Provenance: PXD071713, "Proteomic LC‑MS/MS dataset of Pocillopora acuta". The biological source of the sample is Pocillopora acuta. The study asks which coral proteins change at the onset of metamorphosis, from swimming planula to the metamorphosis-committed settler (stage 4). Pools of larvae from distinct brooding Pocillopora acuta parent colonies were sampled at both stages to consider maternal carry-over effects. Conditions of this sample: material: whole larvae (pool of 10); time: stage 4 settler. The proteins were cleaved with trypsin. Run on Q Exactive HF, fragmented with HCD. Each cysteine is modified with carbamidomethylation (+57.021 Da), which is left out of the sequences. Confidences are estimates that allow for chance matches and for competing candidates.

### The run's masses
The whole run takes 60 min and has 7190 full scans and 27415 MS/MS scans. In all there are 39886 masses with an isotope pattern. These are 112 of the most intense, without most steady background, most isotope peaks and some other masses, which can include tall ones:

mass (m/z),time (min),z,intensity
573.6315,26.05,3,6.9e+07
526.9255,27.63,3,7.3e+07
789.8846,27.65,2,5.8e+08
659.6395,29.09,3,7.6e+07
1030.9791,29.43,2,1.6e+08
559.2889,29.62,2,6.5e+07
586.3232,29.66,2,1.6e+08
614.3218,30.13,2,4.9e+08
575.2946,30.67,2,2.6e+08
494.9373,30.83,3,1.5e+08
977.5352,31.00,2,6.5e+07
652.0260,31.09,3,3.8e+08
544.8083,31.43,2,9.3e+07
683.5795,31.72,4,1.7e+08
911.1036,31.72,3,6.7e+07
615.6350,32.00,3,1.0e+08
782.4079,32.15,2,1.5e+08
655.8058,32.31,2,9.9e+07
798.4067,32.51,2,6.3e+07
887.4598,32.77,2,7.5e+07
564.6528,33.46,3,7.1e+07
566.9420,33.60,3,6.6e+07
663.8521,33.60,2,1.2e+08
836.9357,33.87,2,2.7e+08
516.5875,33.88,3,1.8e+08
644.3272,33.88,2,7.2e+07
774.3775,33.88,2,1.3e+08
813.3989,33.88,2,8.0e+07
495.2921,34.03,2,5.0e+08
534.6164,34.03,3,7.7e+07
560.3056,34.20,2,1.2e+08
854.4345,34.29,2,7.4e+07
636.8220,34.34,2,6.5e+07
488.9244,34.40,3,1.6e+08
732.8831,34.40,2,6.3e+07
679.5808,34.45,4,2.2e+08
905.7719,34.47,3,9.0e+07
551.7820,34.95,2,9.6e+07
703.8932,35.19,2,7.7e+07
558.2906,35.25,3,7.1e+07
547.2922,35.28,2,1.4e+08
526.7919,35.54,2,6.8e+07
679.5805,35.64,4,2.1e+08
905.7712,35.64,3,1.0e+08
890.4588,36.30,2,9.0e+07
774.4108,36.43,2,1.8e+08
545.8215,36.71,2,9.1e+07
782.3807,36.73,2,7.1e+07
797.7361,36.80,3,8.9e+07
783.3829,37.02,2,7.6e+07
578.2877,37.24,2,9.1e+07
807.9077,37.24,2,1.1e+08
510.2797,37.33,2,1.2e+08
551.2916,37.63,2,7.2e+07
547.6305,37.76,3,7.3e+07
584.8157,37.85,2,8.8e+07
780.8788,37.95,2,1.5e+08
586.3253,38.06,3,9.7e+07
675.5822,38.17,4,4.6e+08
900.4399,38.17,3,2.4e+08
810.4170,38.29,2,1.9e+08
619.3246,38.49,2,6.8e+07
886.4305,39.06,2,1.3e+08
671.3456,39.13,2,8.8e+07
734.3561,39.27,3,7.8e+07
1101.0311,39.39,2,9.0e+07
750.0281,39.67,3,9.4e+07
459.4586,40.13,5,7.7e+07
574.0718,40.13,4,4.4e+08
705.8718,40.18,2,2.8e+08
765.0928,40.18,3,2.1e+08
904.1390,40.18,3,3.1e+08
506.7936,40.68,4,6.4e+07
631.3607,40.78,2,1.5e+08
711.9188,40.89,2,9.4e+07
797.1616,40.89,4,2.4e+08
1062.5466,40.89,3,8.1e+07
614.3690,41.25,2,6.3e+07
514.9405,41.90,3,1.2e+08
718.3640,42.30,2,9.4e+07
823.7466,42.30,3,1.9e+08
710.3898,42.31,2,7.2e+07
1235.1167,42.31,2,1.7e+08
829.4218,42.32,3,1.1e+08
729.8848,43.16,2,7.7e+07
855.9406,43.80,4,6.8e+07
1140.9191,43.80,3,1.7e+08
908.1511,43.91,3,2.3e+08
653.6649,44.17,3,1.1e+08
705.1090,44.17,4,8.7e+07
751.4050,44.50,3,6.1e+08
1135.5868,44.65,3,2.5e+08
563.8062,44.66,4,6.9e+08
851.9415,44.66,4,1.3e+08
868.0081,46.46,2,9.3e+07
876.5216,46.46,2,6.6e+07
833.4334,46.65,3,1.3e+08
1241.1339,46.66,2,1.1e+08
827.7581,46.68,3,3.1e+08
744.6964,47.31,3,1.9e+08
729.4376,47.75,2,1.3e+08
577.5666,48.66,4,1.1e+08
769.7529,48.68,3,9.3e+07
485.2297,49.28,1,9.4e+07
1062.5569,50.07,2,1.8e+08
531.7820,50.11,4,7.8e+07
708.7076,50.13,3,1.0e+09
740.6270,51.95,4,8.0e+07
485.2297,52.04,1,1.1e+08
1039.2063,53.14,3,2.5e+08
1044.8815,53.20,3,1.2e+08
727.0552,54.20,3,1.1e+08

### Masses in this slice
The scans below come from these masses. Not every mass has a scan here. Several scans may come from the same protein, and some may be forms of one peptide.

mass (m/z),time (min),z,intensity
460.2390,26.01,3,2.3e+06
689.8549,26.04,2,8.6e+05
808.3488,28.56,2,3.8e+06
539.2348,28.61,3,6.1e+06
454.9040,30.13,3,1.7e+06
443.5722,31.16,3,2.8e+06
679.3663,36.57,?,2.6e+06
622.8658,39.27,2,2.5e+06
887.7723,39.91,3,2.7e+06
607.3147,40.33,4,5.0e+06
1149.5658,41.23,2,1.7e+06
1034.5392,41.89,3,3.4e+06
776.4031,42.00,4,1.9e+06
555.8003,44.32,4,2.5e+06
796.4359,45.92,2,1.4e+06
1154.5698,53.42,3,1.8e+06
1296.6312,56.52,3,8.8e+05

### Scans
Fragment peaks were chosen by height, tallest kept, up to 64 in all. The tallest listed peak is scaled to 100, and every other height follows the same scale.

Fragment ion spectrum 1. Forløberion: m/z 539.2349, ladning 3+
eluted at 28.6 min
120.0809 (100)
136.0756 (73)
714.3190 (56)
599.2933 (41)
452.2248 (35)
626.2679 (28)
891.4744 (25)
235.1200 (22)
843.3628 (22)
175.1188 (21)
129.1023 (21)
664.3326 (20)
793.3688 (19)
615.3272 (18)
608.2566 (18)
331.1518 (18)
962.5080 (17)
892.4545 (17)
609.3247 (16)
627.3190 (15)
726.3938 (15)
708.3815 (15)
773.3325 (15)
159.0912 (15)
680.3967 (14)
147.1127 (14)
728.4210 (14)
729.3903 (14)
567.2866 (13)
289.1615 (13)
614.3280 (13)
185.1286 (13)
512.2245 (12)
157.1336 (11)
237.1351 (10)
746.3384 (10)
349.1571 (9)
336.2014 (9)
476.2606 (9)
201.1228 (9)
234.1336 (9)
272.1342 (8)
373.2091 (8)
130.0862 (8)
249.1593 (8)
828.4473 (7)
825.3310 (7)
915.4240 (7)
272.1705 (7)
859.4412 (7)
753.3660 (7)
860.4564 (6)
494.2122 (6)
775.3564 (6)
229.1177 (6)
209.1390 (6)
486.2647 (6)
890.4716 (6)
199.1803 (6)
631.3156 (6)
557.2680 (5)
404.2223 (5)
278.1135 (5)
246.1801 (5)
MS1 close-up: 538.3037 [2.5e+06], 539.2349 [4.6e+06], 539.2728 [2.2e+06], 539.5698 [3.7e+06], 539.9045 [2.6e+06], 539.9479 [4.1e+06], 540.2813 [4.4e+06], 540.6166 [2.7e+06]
Peak labels: 175.1188 (y1) | 289.1615 (y2) | 452.2248 (y3) | 599.2933 (y4) | 714.3190 (y5) | 843.3628 (y6) | 235.1200 (b2) | 512.2245 (b4) | 626.2679 (b5) | 773.3325 (b6) | 272.1342 (y2-NH3) | 331.1518 (b3-H2O) | 494.2122 (b4-H2O) | 608.2566 (b5-H2O) | 278.1135 (int(NY)) | 120.0809 (Imm-F) | 136.0756 (Imm-Y)
Best candidate: HPNYNFEDFYNR (confidence 0.99)
From: Alanine--glyoxylate aminotransferase (pdam_00013805, A0A3M6T7K1, Pocillopora damicornis)

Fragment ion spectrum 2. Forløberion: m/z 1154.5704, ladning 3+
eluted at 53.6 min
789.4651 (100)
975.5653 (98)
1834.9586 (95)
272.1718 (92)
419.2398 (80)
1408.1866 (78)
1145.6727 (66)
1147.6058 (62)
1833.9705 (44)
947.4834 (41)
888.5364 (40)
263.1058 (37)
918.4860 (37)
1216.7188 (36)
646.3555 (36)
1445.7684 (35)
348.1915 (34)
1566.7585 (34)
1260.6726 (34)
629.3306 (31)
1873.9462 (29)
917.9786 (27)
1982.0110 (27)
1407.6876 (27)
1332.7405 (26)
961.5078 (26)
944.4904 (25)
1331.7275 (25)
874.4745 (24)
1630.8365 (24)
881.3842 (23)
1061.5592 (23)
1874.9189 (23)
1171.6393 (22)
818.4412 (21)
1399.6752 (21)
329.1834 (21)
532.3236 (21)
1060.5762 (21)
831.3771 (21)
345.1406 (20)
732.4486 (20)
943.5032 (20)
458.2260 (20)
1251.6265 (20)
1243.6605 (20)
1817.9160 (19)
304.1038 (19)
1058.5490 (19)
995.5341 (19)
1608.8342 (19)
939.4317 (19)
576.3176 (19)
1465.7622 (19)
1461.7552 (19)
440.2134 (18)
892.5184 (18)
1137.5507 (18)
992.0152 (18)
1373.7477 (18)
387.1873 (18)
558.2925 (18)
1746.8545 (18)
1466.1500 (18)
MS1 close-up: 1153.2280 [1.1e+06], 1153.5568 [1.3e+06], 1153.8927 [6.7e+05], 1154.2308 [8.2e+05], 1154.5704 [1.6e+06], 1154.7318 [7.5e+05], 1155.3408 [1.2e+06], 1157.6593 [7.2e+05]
Peak labels: 576.3176 (y5) | 818.4412 (y7) | 947.4834 (y8) | 1060.5762 (y9) | 1147.6058 (y10) | 1260.6726 (y11) | 1373.7477 (y12) | 1817.9160 (y16) | 1566.7585 (y27^2) | 329.1834 (b3) | 1058.5490 (b9) | 558.2925 (y5-H2O) | 1243.6605 (y11-NH3)
Best candidate: NITPIVQEYFEHGDTEDVLLSLEELNISSR selected as M+1 (confidence 0.80); else NITPIVQ[Deamidated]EYFEHGDTEDVLLSLEELNISSR (confidence 0.05)
Deamidation and a 13C precursor both add about 1 Da.
From: Programmed cell death protein 4 (pdam_00015031, A0A3M6TRU8, Pocillopora damicornis)

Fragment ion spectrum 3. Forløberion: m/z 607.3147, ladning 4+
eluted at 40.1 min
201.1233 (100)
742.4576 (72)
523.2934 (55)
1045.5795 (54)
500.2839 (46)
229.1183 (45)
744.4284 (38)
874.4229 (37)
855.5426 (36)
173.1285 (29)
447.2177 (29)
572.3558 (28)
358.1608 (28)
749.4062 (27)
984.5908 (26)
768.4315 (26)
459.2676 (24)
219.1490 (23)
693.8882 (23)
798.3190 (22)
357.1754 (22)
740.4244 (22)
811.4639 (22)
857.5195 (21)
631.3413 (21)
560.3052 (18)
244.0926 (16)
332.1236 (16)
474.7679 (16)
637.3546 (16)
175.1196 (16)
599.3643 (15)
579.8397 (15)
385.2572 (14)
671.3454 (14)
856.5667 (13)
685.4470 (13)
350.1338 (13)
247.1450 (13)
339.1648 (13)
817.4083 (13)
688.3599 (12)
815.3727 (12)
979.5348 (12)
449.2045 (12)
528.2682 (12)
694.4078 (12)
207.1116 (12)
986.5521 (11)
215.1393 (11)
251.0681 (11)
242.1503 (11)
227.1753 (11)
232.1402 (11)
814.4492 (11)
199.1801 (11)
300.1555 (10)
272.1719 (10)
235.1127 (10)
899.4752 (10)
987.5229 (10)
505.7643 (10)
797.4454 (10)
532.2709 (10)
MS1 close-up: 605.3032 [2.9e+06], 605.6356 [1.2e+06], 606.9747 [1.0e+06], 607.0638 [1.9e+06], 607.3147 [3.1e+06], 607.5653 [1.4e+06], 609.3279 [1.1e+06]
Peak labels: 740.4244 (y6) | 811.4639 (y7) | 474.7679 (y8^2) | 1045.5795 (y9) | 523.2934 (y9^2) | 579.8397 (y10^2) | 637.3546 (y11^2) | 693.8882 (y12^2) | 814.4492 (y14^2) | 247.1450 (b2) | 449.2045 (b4) | 798.3190 (b7) | 749.4062 (y13-NH3^2) | 219.1490 (a2) | 332.1236 (int(FDS-H2O)) | 350.1338 (int(FDS)) | 357.1754 (int(DIQ))
Best candidate: VFDSFSDIQLDIPHAHTLLEK selected as M+1 (confidence 0.98)
From: Programmed cell death protein 4 (pdam_00015031, A0A3M6TRU8, Pocillopora damicornis)

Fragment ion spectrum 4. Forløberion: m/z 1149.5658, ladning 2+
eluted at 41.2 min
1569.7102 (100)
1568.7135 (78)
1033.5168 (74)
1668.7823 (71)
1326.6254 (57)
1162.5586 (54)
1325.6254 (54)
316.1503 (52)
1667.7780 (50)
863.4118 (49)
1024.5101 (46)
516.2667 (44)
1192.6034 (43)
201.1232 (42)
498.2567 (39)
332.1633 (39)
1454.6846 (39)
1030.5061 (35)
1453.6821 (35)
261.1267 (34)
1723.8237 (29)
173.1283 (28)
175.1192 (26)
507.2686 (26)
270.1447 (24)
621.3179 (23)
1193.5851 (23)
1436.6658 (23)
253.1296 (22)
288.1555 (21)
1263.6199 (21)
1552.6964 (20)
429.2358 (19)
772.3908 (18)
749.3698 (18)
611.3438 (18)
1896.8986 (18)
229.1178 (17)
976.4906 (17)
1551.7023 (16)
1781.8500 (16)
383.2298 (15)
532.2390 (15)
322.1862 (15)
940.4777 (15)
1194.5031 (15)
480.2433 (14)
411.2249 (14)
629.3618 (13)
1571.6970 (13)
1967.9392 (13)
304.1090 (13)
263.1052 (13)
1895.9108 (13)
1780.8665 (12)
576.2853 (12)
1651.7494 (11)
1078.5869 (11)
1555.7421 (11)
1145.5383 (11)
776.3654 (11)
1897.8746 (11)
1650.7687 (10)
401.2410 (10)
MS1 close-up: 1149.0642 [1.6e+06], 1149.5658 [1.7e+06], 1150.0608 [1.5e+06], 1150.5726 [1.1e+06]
Peak labels: 175.1192 (y1) | 322.1862 (y2) | 507.2686 (y4) | 621.3179 (y5) | 749.3698 (y6) | 863.4118 (y7) | 976.4906 (y8) | 1033.5168 (y9) | 1162.5586 (y10) | 1325.6254 (y11) | 1453.6821 (y12) | 1568.7135 (y13) | 1667.7780 (y14) | 1780.8665 (y15) | 1895.9108 (y16) | 201.1232 (b2) | 288.1555 (b3) | 401.2410 (b4) | 516.2667 (b5) | 1263.6199 (b11) | 1145.5383 (y10-NH3) | 1436.6658 (y12-NH3) | 1650.7687 (y14-NH3) | 270.1447 (b3-H2O) | 383.2298 (b4-H2O) | 498.2567 (b5-H2O) | 611.3438 (b6-H2O) | 173.1283 (a2) | 229.1178 (int(LD)) | 316.1503 (int(SLD)) | 429.2358 (int(LSLD)) | 1326.6254 (y11 13C) | 1454.6846 (y12 13C) | 1569.7102 (y13 13C) | 1668.7823 (y14 13C) | 1896.8986 (y16 13C)
Best candidate: SLSLDIVDQYEGLNQNGQFR selected as M+2 (confidence 0.99)
From: Alanine--glyoxylate aminotransferase (pdam_00013805, A0A3M6T7K1, Pocillopora damicornis)

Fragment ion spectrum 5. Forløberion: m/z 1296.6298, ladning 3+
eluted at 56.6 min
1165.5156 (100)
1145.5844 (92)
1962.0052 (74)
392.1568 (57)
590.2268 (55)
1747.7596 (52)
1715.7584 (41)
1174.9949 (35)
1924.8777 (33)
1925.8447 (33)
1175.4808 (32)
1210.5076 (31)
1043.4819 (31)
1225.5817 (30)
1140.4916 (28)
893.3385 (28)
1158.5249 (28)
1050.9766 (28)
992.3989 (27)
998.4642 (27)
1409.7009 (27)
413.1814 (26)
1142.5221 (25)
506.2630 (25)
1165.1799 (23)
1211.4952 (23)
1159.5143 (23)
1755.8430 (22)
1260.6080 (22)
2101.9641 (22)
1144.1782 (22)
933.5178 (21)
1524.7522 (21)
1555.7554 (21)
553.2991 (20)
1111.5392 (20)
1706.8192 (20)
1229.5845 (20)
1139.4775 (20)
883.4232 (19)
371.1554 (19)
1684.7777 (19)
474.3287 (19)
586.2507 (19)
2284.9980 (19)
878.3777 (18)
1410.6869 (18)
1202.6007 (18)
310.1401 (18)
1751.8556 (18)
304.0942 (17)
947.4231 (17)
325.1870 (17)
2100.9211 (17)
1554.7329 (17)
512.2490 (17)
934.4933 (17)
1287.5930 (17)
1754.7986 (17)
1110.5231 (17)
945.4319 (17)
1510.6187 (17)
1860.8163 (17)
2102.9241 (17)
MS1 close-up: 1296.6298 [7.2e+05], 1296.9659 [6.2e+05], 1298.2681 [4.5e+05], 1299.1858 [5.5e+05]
Peak labels: 506.2630 (y5) | 883.4232 (y8) | 998.4642 (y9) | 1111.5392 (y10) | 1225.5817 (y11) | 1409.7009 (y13) | 1524.7522 (y14) | 1751.8556 (y16) | 1962.0052 (y18) | 1043.4819 (b10) | 1158.5249 (b11) | 1924.8777 (b19) | 1140.4916 (b11-H2O) | 325.1870 (int(PLN)) | 371.1554 (int(PDAS)) | 553.2991 (int(PLNLD))
Best candidate: AHAPDASFFVDAM[Oxidation]SSFGAVPLNLDLANIDFMVSSANK selected as M+2 (confidence 0.90)
From: Alanine--glyoxylate aminotransferase (pdam_00013805, A0A3M6T7K1, Pocillopora damicornis)

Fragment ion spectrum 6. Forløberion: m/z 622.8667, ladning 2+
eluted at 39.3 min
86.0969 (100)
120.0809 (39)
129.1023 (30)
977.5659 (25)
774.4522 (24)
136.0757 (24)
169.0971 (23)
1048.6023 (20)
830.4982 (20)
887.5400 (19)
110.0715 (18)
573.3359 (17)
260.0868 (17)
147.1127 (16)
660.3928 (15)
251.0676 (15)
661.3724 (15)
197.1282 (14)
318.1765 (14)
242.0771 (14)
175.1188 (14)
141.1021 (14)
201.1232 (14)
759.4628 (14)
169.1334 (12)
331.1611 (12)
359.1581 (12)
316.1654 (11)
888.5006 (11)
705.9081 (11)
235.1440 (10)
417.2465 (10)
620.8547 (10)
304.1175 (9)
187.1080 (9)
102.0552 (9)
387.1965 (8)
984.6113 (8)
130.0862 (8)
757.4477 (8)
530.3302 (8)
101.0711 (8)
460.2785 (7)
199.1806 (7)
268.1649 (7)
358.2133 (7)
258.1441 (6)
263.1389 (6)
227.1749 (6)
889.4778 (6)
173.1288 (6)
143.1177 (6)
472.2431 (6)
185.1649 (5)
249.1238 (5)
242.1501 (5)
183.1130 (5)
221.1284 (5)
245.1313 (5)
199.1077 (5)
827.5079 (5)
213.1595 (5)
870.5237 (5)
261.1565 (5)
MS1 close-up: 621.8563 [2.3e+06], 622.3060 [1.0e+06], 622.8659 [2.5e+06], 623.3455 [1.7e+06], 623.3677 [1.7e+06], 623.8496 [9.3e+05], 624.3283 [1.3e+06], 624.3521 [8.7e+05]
Peak labels: 147.1127 (y1) | 460.2785 (y4) | 660.3928 (y6) | 759.4628 (y7) | 830.4982 (y8) | 977.5659 (y9) | 1048.6023 (y10) | 573.3359 (y11^2) | 197.1282 (b2) | 268.1649 (b3) | 129.1023 (y1-H2O) | 130.0862 (y1-NH3) | 258.1441 (y2-H2O) | 169.1334 (a2) | 316.1654 (int(PAF)) | 86.0969 (Imm-L/I) | 102.0552 (Imm-E) | 120.0809 (Imm-F)
Best candidate: VPAFAVSLALEK (confidence 0.99)
From: Programmed cell death protein 4 (pdam_00015031, A0A3M6TRU8, Pocillopora damicornis)
Likely co-fragmented peptide: GSDVIIMLVGNK, charge 2, m/z 623.35; its peaks: 260.0868 (b3) | 261.1565 (y2) | 318.1765 (y3) | 359.1581 (b4) | 417.2465 (y4) | 472.2431 (b5) | 530.3302 (y5) | 661.3724 (y6) | 774.4522 (y7) | 887.5400 (y8)

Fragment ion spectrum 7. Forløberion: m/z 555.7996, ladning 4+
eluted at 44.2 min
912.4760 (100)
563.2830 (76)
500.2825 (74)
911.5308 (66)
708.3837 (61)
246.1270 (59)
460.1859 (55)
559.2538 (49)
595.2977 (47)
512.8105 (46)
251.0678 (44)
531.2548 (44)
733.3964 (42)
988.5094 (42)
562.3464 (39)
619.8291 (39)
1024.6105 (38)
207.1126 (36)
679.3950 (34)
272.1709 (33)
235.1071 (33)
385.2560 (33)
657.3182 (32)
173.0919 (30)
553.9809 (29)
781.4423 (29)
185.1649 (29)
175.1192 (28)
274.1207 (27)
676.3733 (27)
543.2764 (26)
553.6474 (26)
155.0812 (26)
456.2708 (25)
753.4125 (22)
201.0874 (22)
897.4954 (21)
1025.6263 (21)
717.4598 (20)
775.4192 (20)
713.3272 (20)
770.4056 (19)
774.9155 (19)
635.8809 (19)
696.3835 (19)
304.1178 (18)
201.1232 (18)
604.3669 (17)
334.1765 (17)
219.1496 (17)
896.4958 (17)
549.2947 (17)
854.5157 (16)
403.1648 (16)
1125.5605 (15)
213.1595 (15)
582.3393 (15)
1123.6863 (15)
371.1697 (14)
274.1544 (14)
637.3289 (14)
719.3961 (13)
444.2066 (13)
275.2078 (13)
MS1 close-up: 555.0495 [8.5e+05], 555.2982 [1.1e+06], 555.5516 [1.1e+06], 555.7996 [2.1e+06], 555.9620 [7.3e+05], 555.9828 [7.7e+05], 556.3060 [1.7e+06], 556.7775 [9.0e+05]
Peak labels: 275.2078 (y2) | 604.3669 (y5) | 854.5157 (y7) | 911.5308 (y8) | 456.2708 (y8^2) | 1024.6105 (y9) | 512.8105 (y9^2) | 1123.6863 (y10) | 562.3464 (y10^2) | 635.8809 (y11^2) | 679.3950 (y12^2) | 781.4423 (y14^2) | 553.6474 (y15^3) | 274.1207 (b2) | 403.1648 (b3) | 460.1859 (b4) | 559.2538 (b5) | 713.3272 (b7) | 246.1270 (a2) | 334.1765 (int(SFV)) | 553.9809 (y15^3 13C)
Best candidate: CIEGVPGFSFVIGHIESLKK selected as M+3 (confidence 0.99)
From: Alanine--glyoxylate aminotransferase (pdam_00013805, A0A3M6T7K1, Pocillopora damicornis)

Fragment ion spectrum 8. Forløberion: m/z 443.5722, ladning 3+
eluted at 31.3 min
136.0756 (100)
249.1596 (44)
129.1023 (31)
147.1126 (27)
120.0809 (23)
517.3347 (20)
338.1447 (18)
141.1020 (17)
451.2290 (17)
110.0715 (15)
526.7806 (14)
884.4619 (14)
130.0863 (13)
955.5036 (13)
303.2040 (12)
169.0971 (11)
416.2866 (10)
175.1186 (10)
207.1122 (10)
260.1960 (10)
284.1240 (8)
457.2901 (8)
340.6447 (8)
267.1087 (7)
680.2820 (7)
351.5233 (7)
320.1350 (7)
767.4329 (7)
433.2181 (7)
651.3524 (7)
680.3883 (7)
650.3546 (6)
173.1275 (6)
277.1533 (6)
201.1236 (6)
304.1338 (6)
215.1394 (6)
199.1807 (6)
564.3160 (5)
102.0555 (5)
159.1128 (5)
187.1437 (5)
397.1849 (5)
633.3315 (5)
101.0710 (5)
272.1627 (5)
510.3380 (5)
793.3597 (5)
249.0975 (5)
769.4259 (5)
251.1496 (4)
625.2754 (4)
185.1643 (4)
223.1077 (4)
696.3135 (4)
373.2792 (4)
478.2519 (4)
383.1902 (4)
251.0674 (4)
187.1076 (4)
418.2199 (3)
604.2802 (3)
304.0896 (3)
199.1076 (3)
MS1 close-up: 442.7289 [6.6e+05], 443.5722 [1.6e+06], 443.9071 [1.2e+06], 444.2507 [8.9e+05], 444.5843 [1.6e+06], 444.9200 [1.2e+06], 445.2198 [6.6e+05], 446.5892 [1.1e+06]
Peak labels: 147.1126 (y1) | 260.1960 (y2) | 373.2792 (y3) | 187.1437 (y3^2) | 510.3380 (y4) | 884.4619 (y7) | 955.5036 (y8) | 478.2519 (y8^2) | 526.7806 (y9^2) | 351.5233 (y9^3) | 277.1533 (b2) | 129.1023 (y1-H2O) | 130.0863 (y1-NH3) | 249.1596 (a2) | 141.1020 (int(PA-CO)) | 169.0971 (int(PA)) | 251.1496 (int(HL)) | 284.1240 (int(PAD)) | 680.2820 (int(PADMQH)) | 101.0710 (Imm-Q) | 110.0715 (Imm-H) | 136.0756 (Imm-Y)
Best candidate: LYPADMQHLLK (confidence 0.99)
From: Alanine--glyoxylate aminotransferase (pdam_00013805, A0A3M6T7K1, Pocillopora damicornis)
Likely co-fragmented peptide: EHALLSYTLGVK, charge 3, m/z 444.25; its peaks: 267.1087 (b2) | 303.2040 (y3) | 338.1447 (b3) | 416.2866 (y4) | 451.2290 (b4) | 517.3347 (y5) | 564.3160 (b5)

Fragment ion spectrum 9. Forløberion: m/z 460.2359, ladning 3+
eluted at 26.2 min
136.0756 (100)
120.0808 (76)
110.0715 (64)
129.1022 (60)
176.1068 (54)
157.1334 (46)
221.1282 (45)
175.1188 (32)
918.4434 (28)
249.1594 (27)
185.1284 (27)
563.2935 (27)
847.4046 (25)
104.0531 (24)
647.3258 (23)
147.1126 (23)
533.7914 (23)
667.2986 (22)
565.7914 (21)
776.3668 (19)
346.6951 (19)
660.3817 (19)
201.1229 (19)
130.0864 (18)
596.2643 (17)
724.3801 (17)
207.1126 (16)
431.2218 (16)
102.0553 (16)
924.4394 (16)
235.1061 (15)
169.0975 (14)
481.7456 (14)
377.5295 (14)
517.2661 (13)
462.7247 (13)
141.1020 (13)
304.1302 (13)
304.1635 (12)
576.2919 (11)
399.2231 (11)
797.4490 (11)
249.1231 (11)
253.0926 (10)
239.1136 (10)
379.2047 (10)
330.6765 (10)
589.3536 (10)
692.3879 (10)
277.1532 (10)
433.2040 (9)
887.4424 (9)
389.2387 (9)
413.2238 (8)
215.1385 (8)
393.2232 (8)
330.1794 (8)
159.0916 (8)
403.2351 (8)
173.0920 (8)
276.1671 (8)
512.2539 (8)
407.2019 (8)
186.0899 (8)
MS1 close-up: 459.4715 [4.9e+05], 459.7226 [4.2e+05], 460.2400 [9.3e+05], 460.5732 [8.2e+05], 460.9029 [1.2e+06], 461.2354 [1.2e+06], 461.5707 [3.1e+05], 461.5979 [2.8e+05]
Peak labels: 175.1188 (y1) | 393.2232 (y3) | 724.3801 (y6) | 431.2218 (y7^2) | 481.7456 (y8^2) | 517.2661 (y9^2) | 565.7914 (y10^2) | 377.5295 (y10^3) | 249.1231 (b2) | 660.3817 (y6-CH4SO) | 399.2231 (y7-CH4SO^2) | 533.7914 (y10-CH4SO^2) | 221.1282 (a2) | 407.2019 (int(PATH)) | 104.0531 (Imm-M) | 110.0715 (Imm-H) | 120.0808 (Imm-F)
Best candidate: FTPATHAM[Oxidation]LAFR (confidence 0.99)
From: Alanine--glyoxylate aminotransferase (pdam_00013805, A0A3M6T7K1, Pocillopora damicornis)
Likely co-fragmented peptide: KHEAIETDIMAYEER, charge 4, m/z 459.47; its peaks: 304.1635 (y2) | 433.2040 (y3) | 596.2643 (y4) | 667.2986 (y5) | 924.4394 (b8)

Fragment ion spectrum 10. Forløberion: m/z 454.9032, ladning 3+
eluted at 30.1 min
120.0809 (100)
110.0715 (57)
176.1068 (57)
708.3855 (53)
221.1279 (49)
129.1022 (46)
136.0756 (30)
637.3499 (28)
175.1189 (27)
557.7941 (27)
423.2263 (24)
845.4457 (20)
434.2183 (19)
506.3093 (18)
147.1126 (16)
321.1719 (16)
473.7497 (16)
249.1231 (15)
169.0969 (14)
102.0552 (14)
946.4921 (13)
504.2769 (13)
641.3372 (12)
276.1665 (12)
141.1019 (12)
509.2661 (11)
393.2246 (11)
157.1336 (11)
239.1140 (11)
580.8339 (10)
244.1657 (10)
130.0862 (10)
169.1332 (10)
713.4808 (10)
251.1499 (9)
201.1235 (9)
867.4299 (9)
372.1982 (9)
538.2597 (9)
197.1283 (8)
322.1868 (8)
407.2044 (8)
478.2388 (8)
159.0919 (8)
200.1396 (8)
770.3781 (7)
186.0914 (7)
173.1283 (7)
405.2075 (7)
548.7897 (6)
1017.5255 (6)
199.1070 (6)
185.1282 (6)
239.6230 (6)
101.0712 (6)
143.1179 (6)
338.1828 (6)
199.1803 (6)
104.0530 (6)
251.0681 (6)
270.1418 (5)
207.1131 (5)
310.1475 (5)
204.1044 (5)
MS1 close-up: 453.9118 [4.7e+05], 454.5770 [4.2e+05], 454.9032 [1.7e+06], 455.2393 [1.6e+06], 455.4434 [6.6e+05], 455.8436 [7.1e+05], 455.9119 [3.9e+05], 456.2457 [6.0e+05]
Relative to scan 9, the neutral mass is about 16.00 Da lighter. Recurring here: that scan's b2, y1 and y3. Moved by the same mass, divided by the ion's charge: scan 9's y6 to 708.3855, y7^2 to 423.2263, y8^2 to 473.7497, y9^2 to 509.2661, y10^2 to 557.7941.
Peak labels: 175.1189 (y1) | 322.1868 (y2) | 393.2246 (y3) | 506.3093 (y4) | 637.3499 (y5) | 708.3855 (y6) | 845.4457 (y7) | 423.2263 (y7^2) | 946.4921 (y8) | 473.7497 (y8^2) | 1017.5255 (y9) | 509.2661 (y9^2) | 557.7941 (y10^2) | 372.1982 (y10^3) | 249.1231 (b2) | 548.7897 (y10-H2O^2) | 221.1279 (a2) | 141.1019 (int(PA-CO)) | 169.0969 (int(PA)) | 199.1070 (int(TP)) | 239.1140 (int(TH)) | 407.2044 (int(PATH)) | 478.2388 (int(PATHA)) | 104.0530 (Imm-M) | 110.0715 (Imm-H) | 120.0809 (Imm-F)
Best candidate: FTPATHAMLAFR (confidence 0.99)
From: Alanine--glyoxylate aminotransferase (pdam_00013805, A0A3M6T7K1, Pocillopora damicornis)
Likely co-fragmented peptide: LALHILHTFNM[Oxidation]VPEHVETR, charge 5, m/z 455.44; its peaks: 185.1282 (b2) | 276.1665 (y2) | 405.2075 (y3) | 504.2769 (y4) | 641.3372 (y5) | 770.3781 (y6) | 867.4299 (y7)

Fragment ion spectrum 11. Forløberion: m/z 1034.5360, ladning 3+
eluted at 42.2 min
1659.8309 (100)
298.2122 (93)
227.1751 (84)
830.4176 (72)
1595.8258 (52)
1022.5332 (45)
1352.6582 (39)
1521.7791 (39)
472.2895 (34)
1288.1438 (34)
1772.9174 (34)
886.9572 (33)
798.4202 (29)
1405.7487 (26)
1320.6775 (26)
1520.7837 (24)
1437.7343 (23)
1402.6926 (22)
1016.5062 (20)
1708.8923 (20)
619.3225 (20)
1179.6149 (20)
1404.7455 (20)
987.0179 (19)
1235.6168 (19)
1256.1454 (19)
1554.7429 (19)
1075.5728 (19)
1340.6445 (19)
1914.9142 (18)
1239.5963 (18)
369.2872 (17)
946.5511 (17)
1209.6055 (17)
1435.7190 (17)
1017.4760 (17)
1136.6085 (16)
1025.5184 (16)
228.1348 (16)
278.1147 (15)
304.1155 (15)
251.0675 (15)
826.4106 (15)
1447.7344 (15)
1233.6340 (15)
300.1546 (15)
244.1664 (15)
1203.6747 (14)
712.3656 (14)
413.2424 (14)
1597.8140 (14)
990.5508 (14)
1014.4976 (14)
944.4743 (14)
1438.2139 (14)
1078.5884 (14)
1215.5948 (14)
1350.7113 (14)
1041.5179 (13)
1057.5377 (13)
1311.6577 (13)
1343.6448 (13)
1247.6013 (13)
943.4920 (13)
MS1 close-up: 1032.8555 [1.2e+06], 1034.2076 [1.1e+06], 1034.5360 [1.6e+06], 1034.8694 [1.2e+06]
Peak labels: 472.2895 (y4) | 619.3225 (y5) | 946.5511 (y8) | 1075.5728 (y9) | 1203.6747 (y10) | 1447.7344 (y12) | 1659.8309 (y14) | 1772.9174 (y15) | 886.9572 (y15^2) | 943.4920 (y16^2) | 987.0179 (y17^2) | 1022.5332 (y18^2) | 1179.6149 (y21^2) | 1288.1438 (y23^2) | 1352.6582 (y24^2) | 1437.7343 (y26^2) | 227.1751 (b2) | 298.2122 (b3) | 830.4176 (b8) | 1057.5377 (b10) | 1215.5948 (b12) | 228.1348 (y4-NH3^2) | 1595.8258 (y14-CH4SO) | 1256.1454 (y23-CH4SO^2) | 1343.6448 (y24-H2O^2) | 1311.6577 (b13-NH3) | 1521.7791 (b15-NH3) | 300.1546 (int(AVE)) | 413.2424 (int(LAVE))
Best candidate: LLAVEGCSNIASILPDEDKETLLM[Oxidation]PTVR selected as M+1 (confidence 0.99)
From: Phosphatase PP2A regulatory subunit A/Splicing factor 3B subunit 1-like HEAT repeat domain-containing protein (pdam_00017955, A0A3M6UAQ4, Pocillopora damicornis)

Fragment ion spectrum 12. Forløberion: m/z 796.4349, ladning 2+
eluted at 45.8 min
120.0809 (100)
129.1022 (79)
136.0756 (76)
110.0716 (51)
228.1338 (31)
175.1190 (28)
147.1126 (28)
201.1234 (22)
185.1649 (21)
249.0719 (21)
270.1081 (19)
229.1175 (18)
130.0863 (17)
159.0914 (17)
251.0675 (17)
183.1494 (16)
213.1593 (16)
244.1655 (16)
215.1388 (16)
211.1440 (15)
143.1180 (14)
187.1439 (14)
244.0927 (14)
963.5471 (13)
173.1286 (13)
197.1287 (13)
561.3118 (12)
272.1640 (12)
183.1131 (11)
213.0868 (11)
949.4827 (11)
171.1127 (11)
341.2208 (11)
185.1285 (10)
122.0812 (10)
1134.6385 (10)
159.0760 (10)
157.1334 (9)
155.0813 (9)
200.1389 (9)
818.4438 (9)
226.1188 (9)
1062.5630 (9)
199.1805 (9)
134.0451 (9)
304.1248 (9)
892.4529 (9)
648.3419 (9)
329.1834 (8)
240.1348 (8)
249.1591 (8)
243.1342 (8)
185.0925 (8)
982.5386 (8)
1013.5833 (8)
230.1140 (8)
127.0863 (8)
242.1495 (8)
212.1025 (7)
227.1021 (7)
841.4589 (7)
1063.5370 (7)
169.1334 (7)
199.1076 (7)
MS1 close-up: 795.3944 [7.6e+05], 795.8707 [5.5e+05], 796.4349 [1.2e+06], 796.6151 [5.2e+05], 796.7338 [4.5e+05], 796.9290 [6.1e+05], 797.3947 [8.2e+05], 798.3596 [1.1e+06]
Peak labels: 147.1126 (y1) | 561.3118 (y5) | 648.3419 (y6) | 818.4438 (y8) | 949.4827 (y9) | 1062.5630 (y10) | 159.0760 (b2) | 272.1640 (b3) | 129.1022 (y1-H2O) | 130.0863 (y1-NH3) | 244.1655 (a3)
Best candidate: SALASVIMGLSPM[Oxidation]LGK selected as M+1 (confidence 0.85)
From: Phosphatase PP2A regulatory subunit A/Splicing factor 3B subunit 1-like HEAT repeat domain-containing protein (pdam_00017955, A0A3M6UAQ4, Pocillopora damicornis)

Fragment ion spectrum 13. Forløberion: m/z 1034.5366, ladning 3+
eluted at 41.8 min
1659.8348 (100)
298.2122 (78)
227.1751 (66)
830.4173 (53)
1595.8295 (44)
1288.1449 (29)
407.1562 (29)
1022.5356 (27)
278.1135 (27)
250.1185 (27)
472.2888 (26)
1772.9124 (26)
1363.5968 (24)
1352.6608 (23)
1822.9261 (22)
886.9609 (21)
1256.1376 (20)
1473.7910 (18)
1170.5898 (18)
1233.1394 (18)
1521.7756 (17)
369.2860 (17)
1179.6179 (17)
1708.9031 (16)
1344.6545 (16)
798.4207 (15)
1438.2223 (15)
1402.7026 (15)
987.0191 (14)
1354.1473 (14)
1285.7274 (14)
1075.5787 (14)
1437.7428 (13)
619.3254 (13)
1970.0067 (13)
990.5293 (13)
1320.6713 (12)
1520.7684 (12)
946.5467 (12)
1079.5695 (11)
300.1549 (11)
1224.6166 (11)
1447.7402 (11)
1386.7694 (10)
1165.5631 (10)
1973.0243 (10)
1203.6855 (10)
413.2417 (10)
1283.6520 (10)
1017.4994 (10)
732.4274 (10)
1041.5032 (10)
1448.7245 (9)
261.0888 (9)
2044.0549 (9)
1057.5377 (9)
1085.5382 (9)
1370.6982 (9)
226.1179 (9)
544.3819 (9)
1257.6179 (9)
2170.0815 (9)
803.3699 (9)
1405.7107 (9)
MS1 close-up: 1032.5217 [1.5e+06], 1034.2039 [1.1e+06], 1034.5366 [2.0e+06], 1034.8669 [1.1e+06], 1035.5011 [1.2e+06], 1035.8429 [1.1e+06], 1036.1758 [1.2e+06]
Peak labels: 472.2888 (y4) | 619.3254 (y5) | 946.5467 (y8) | 1075.5787 (y9) | 1203.6855 (y10) | 1447.7402 (y12) | 1659.8348 (y14) | 1772.9124 (y15) | 886.9609 (y15^2) | 1973.0243 (y17) | 987.0191 (y17^2) | 2044.0549 (y18) | 1022.5356 (y18^2) | 1179.6179 (y21^2) | 1288.1449 (y23^2) | 1352.6608 (y24^2) | 1437.7428 (y26^2) | 227.1751 (b2) | 298.2122 (b3) | 830.4173 (b8) | 1057.5377 (b10) | 1595.8295 (y14-CH4SO) | 1170.5898 (y21-H2O^2) | 1256.1376 (y23-CH4SO^2) | 1320.6713 (y24-CH4SO^2) | 1521.7756 (b15-NH3) | 1233.1394 (b23-NH3^2) | 1405.7107 (b26-NH3^2) | 300.1549 (int(AVE)) | 413.2417 (int(LAVE))
Best candidate: LLAVEGCSNIASILPDEDKETLLM[Oxidation]PTVR selected as M+1 (confidence 0.99)
From: Phosphatase PP2A regulatory subunit A/Splicing factor 3B subunit 1-like HEAT repeat domain-containing protein (pdam_00017955, A0A3M6UAQ4, Pocillopora damicornis)

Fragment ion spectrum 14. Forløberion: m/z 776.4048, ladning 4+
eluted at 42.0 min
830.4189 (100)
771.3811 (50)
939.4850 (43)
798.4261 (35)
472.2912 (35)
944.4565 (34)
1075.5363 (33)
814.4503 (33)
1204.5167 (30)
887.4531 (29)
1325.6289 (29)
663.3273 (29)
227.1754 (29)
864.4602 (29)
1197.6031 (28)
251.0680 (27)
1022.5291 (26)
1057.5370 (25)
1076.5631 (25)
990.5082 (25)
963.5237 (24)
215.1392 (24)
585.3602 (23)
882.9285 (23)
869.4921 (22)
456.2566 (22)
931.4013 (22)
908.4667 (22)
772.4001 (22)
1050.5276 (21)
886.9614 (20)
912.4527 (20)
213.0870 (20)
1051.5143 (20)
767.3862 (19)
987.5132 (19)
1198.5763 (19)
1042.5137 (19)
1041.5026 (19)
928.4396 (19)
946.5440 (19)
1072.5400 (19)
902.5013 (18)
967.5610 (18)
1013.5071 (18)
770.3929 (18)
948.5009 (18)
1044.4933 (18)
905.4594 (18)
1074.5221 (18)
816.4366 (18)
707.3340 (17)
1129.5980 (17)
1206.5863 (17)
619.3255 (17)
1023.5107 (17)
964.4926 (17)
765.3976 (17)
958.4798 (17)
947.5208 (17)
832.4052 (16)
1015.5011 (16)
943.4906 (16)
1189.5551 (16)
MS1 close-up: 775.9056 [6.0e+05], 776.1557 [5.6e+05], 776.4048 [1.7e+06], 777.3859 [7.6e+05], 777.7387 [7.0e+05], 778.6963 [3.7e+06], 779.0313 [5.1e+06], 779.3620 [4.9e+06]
Peak labels: 472.2912 (y4) | 619.3255 (y5) | 946.5440 (y8) | 886.9614 (y15^2) | 943.4906 (y16^2) | 1022.5291 (y18^2) | 227.1754 (b2) | 830.4189 (b8) | 944.4565 (b9) | 1057.5370 (b10) | 1013.5071 (b19^2) | 1197.6031 (b12-H2O) | 1198.5763 (b12-NH3)
Best candidate: LLAVEGCSNIASILPDEDKETLLM[Oxidation]PTVR selected as M+2 (confidence 0.90)
From: Phosphatase PP2A regulatory subunit A/Splicing factor 3B subunit 1-like HEAT repeat domain-containing protein (pdam_00017955, A0A3M6UAQ4, Pocillopora damicornis)

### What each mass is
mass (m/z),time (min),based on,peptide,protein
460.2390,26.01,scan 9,FTPATHAM[Oxidation]LAFR,Alanine--glyoxylate aminotransferase (A0A3M6T7K1)
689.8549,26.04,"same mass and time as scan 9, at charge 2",FTPATHAM[Oxidation]LAFR,Alanine--glyoxylate aminotransferase (A0A3M6T7K1)
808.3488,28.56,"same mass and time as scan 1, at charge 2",HPNYNFEDFYNR,Alanine--glyoxylate aminotransferase (A0A3M6T7K1)
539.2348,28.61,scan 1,HPNYNFEDFYNR,Alanine--glyoxylate aminotransferase (A0A3M6T7K1)
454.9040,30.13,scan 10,FTPATHAMLAFR,Alanine--glyoxylate aminotransferase (A0A3M6T7K1)
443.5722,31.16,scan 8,LYPADMQHLLK,Alanine--glyoxylate aminotransferase (A0A3M6T7K1)
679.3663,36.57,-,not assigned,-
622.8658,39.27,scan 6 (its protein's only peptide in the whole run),VPAFAVSLALEK,Programmed cell death protein 4 (A0A3M6TRU8) (rests on one peptide)
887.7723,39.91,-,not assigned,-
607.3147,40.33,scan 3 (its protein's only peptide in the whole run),VFDSFSDIQLDIPHAHTLLEK selected as M+1,Programmed cell death protein 4 (A0A3M6TRU8) (rests on one peptide)
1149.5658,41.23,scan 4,SLSLDIVDQYEGLNQNGQFR selected as M+2,Alanine--glyoxylate aminotransferase (A0A3M6T7K1)
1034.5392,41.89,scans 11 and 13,LLAVEGCSNIASILPDEDKETLLM[Oxidation]PTVR selected as M+1,Phosphatase PP2A regulatory subunit A/Splicing factor 3B subunit 1-like HEAT repeat domain-containing protein (A0A3M6UAQ4)
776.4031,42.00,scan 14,LLAVEGCSNIASILPDEDKETLLM[Oxidation]PTVR selected as M+2,Phosphatase PP2A regulatory subunit A/Splicing factor 3B subunit 1-like HEAT repeat domain-containing protein (A0A3M6UAQ4)
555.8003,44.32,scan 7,CIEGVPGFSFVIGHIESLKK selected as M+3,Alanine--glyoxylate aminotransferase (A0A3M6T7K1)
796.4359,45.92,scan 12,SALASVIMGLSPM[Oxidation]LGK selected as M+1,Phosphatase PP2A regulatory subunit A/Splicing factor 3B subunit 1-like HEAT repeat domain-containing protein (A0A3M6UAQ4)
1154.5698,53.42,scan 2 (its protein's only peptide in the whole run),NITPIVQEYFEHGDTEDVLLSLEELNISSR selected as M+1 (uncertain),Programmed cell death protein 4 (A0A3M6TRU8) (rests on one peptide)
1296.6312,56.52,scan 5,AHAPDASFFVDAM[Oxidation]SSFGAVPLNLDLANIDFMVSSANK selected as M+2,Alanine--glyoxylate aminotransferase (A0A3M6T7K1)

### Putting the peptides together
- Scans 1, 4, 5, 7, 8, 9 and 10: 6 peptides of Alanine--glyoxylate aminotransferase (pdam_00013805, A0A3M6T7K1, Pocillopora damicornis). These scans cover residues 204-260, 267-298, 354-365 and 392-402 of its 419 residues.
- Scans 2, 3 and 6: 3 peptides of Programmed cell death protein 4 (pdam_00015031, A0A3M6TRU8, Pocillopora damicornis). These scans cover residues 151-180, 184-195 and 392-412 of its 450 residues.
- Scans 11, 12, 13 and 14: 2 peptides of Phosphatase PP2A regulatory subunit A/Splicing factor 3B subunit 1-like HEAT repeat domain-containing protein (pdam_00017955, A0A3M6UAQ4, Pocillopora damicornis). These scans cover residues 222-249 and 343-358 of its 586 residues.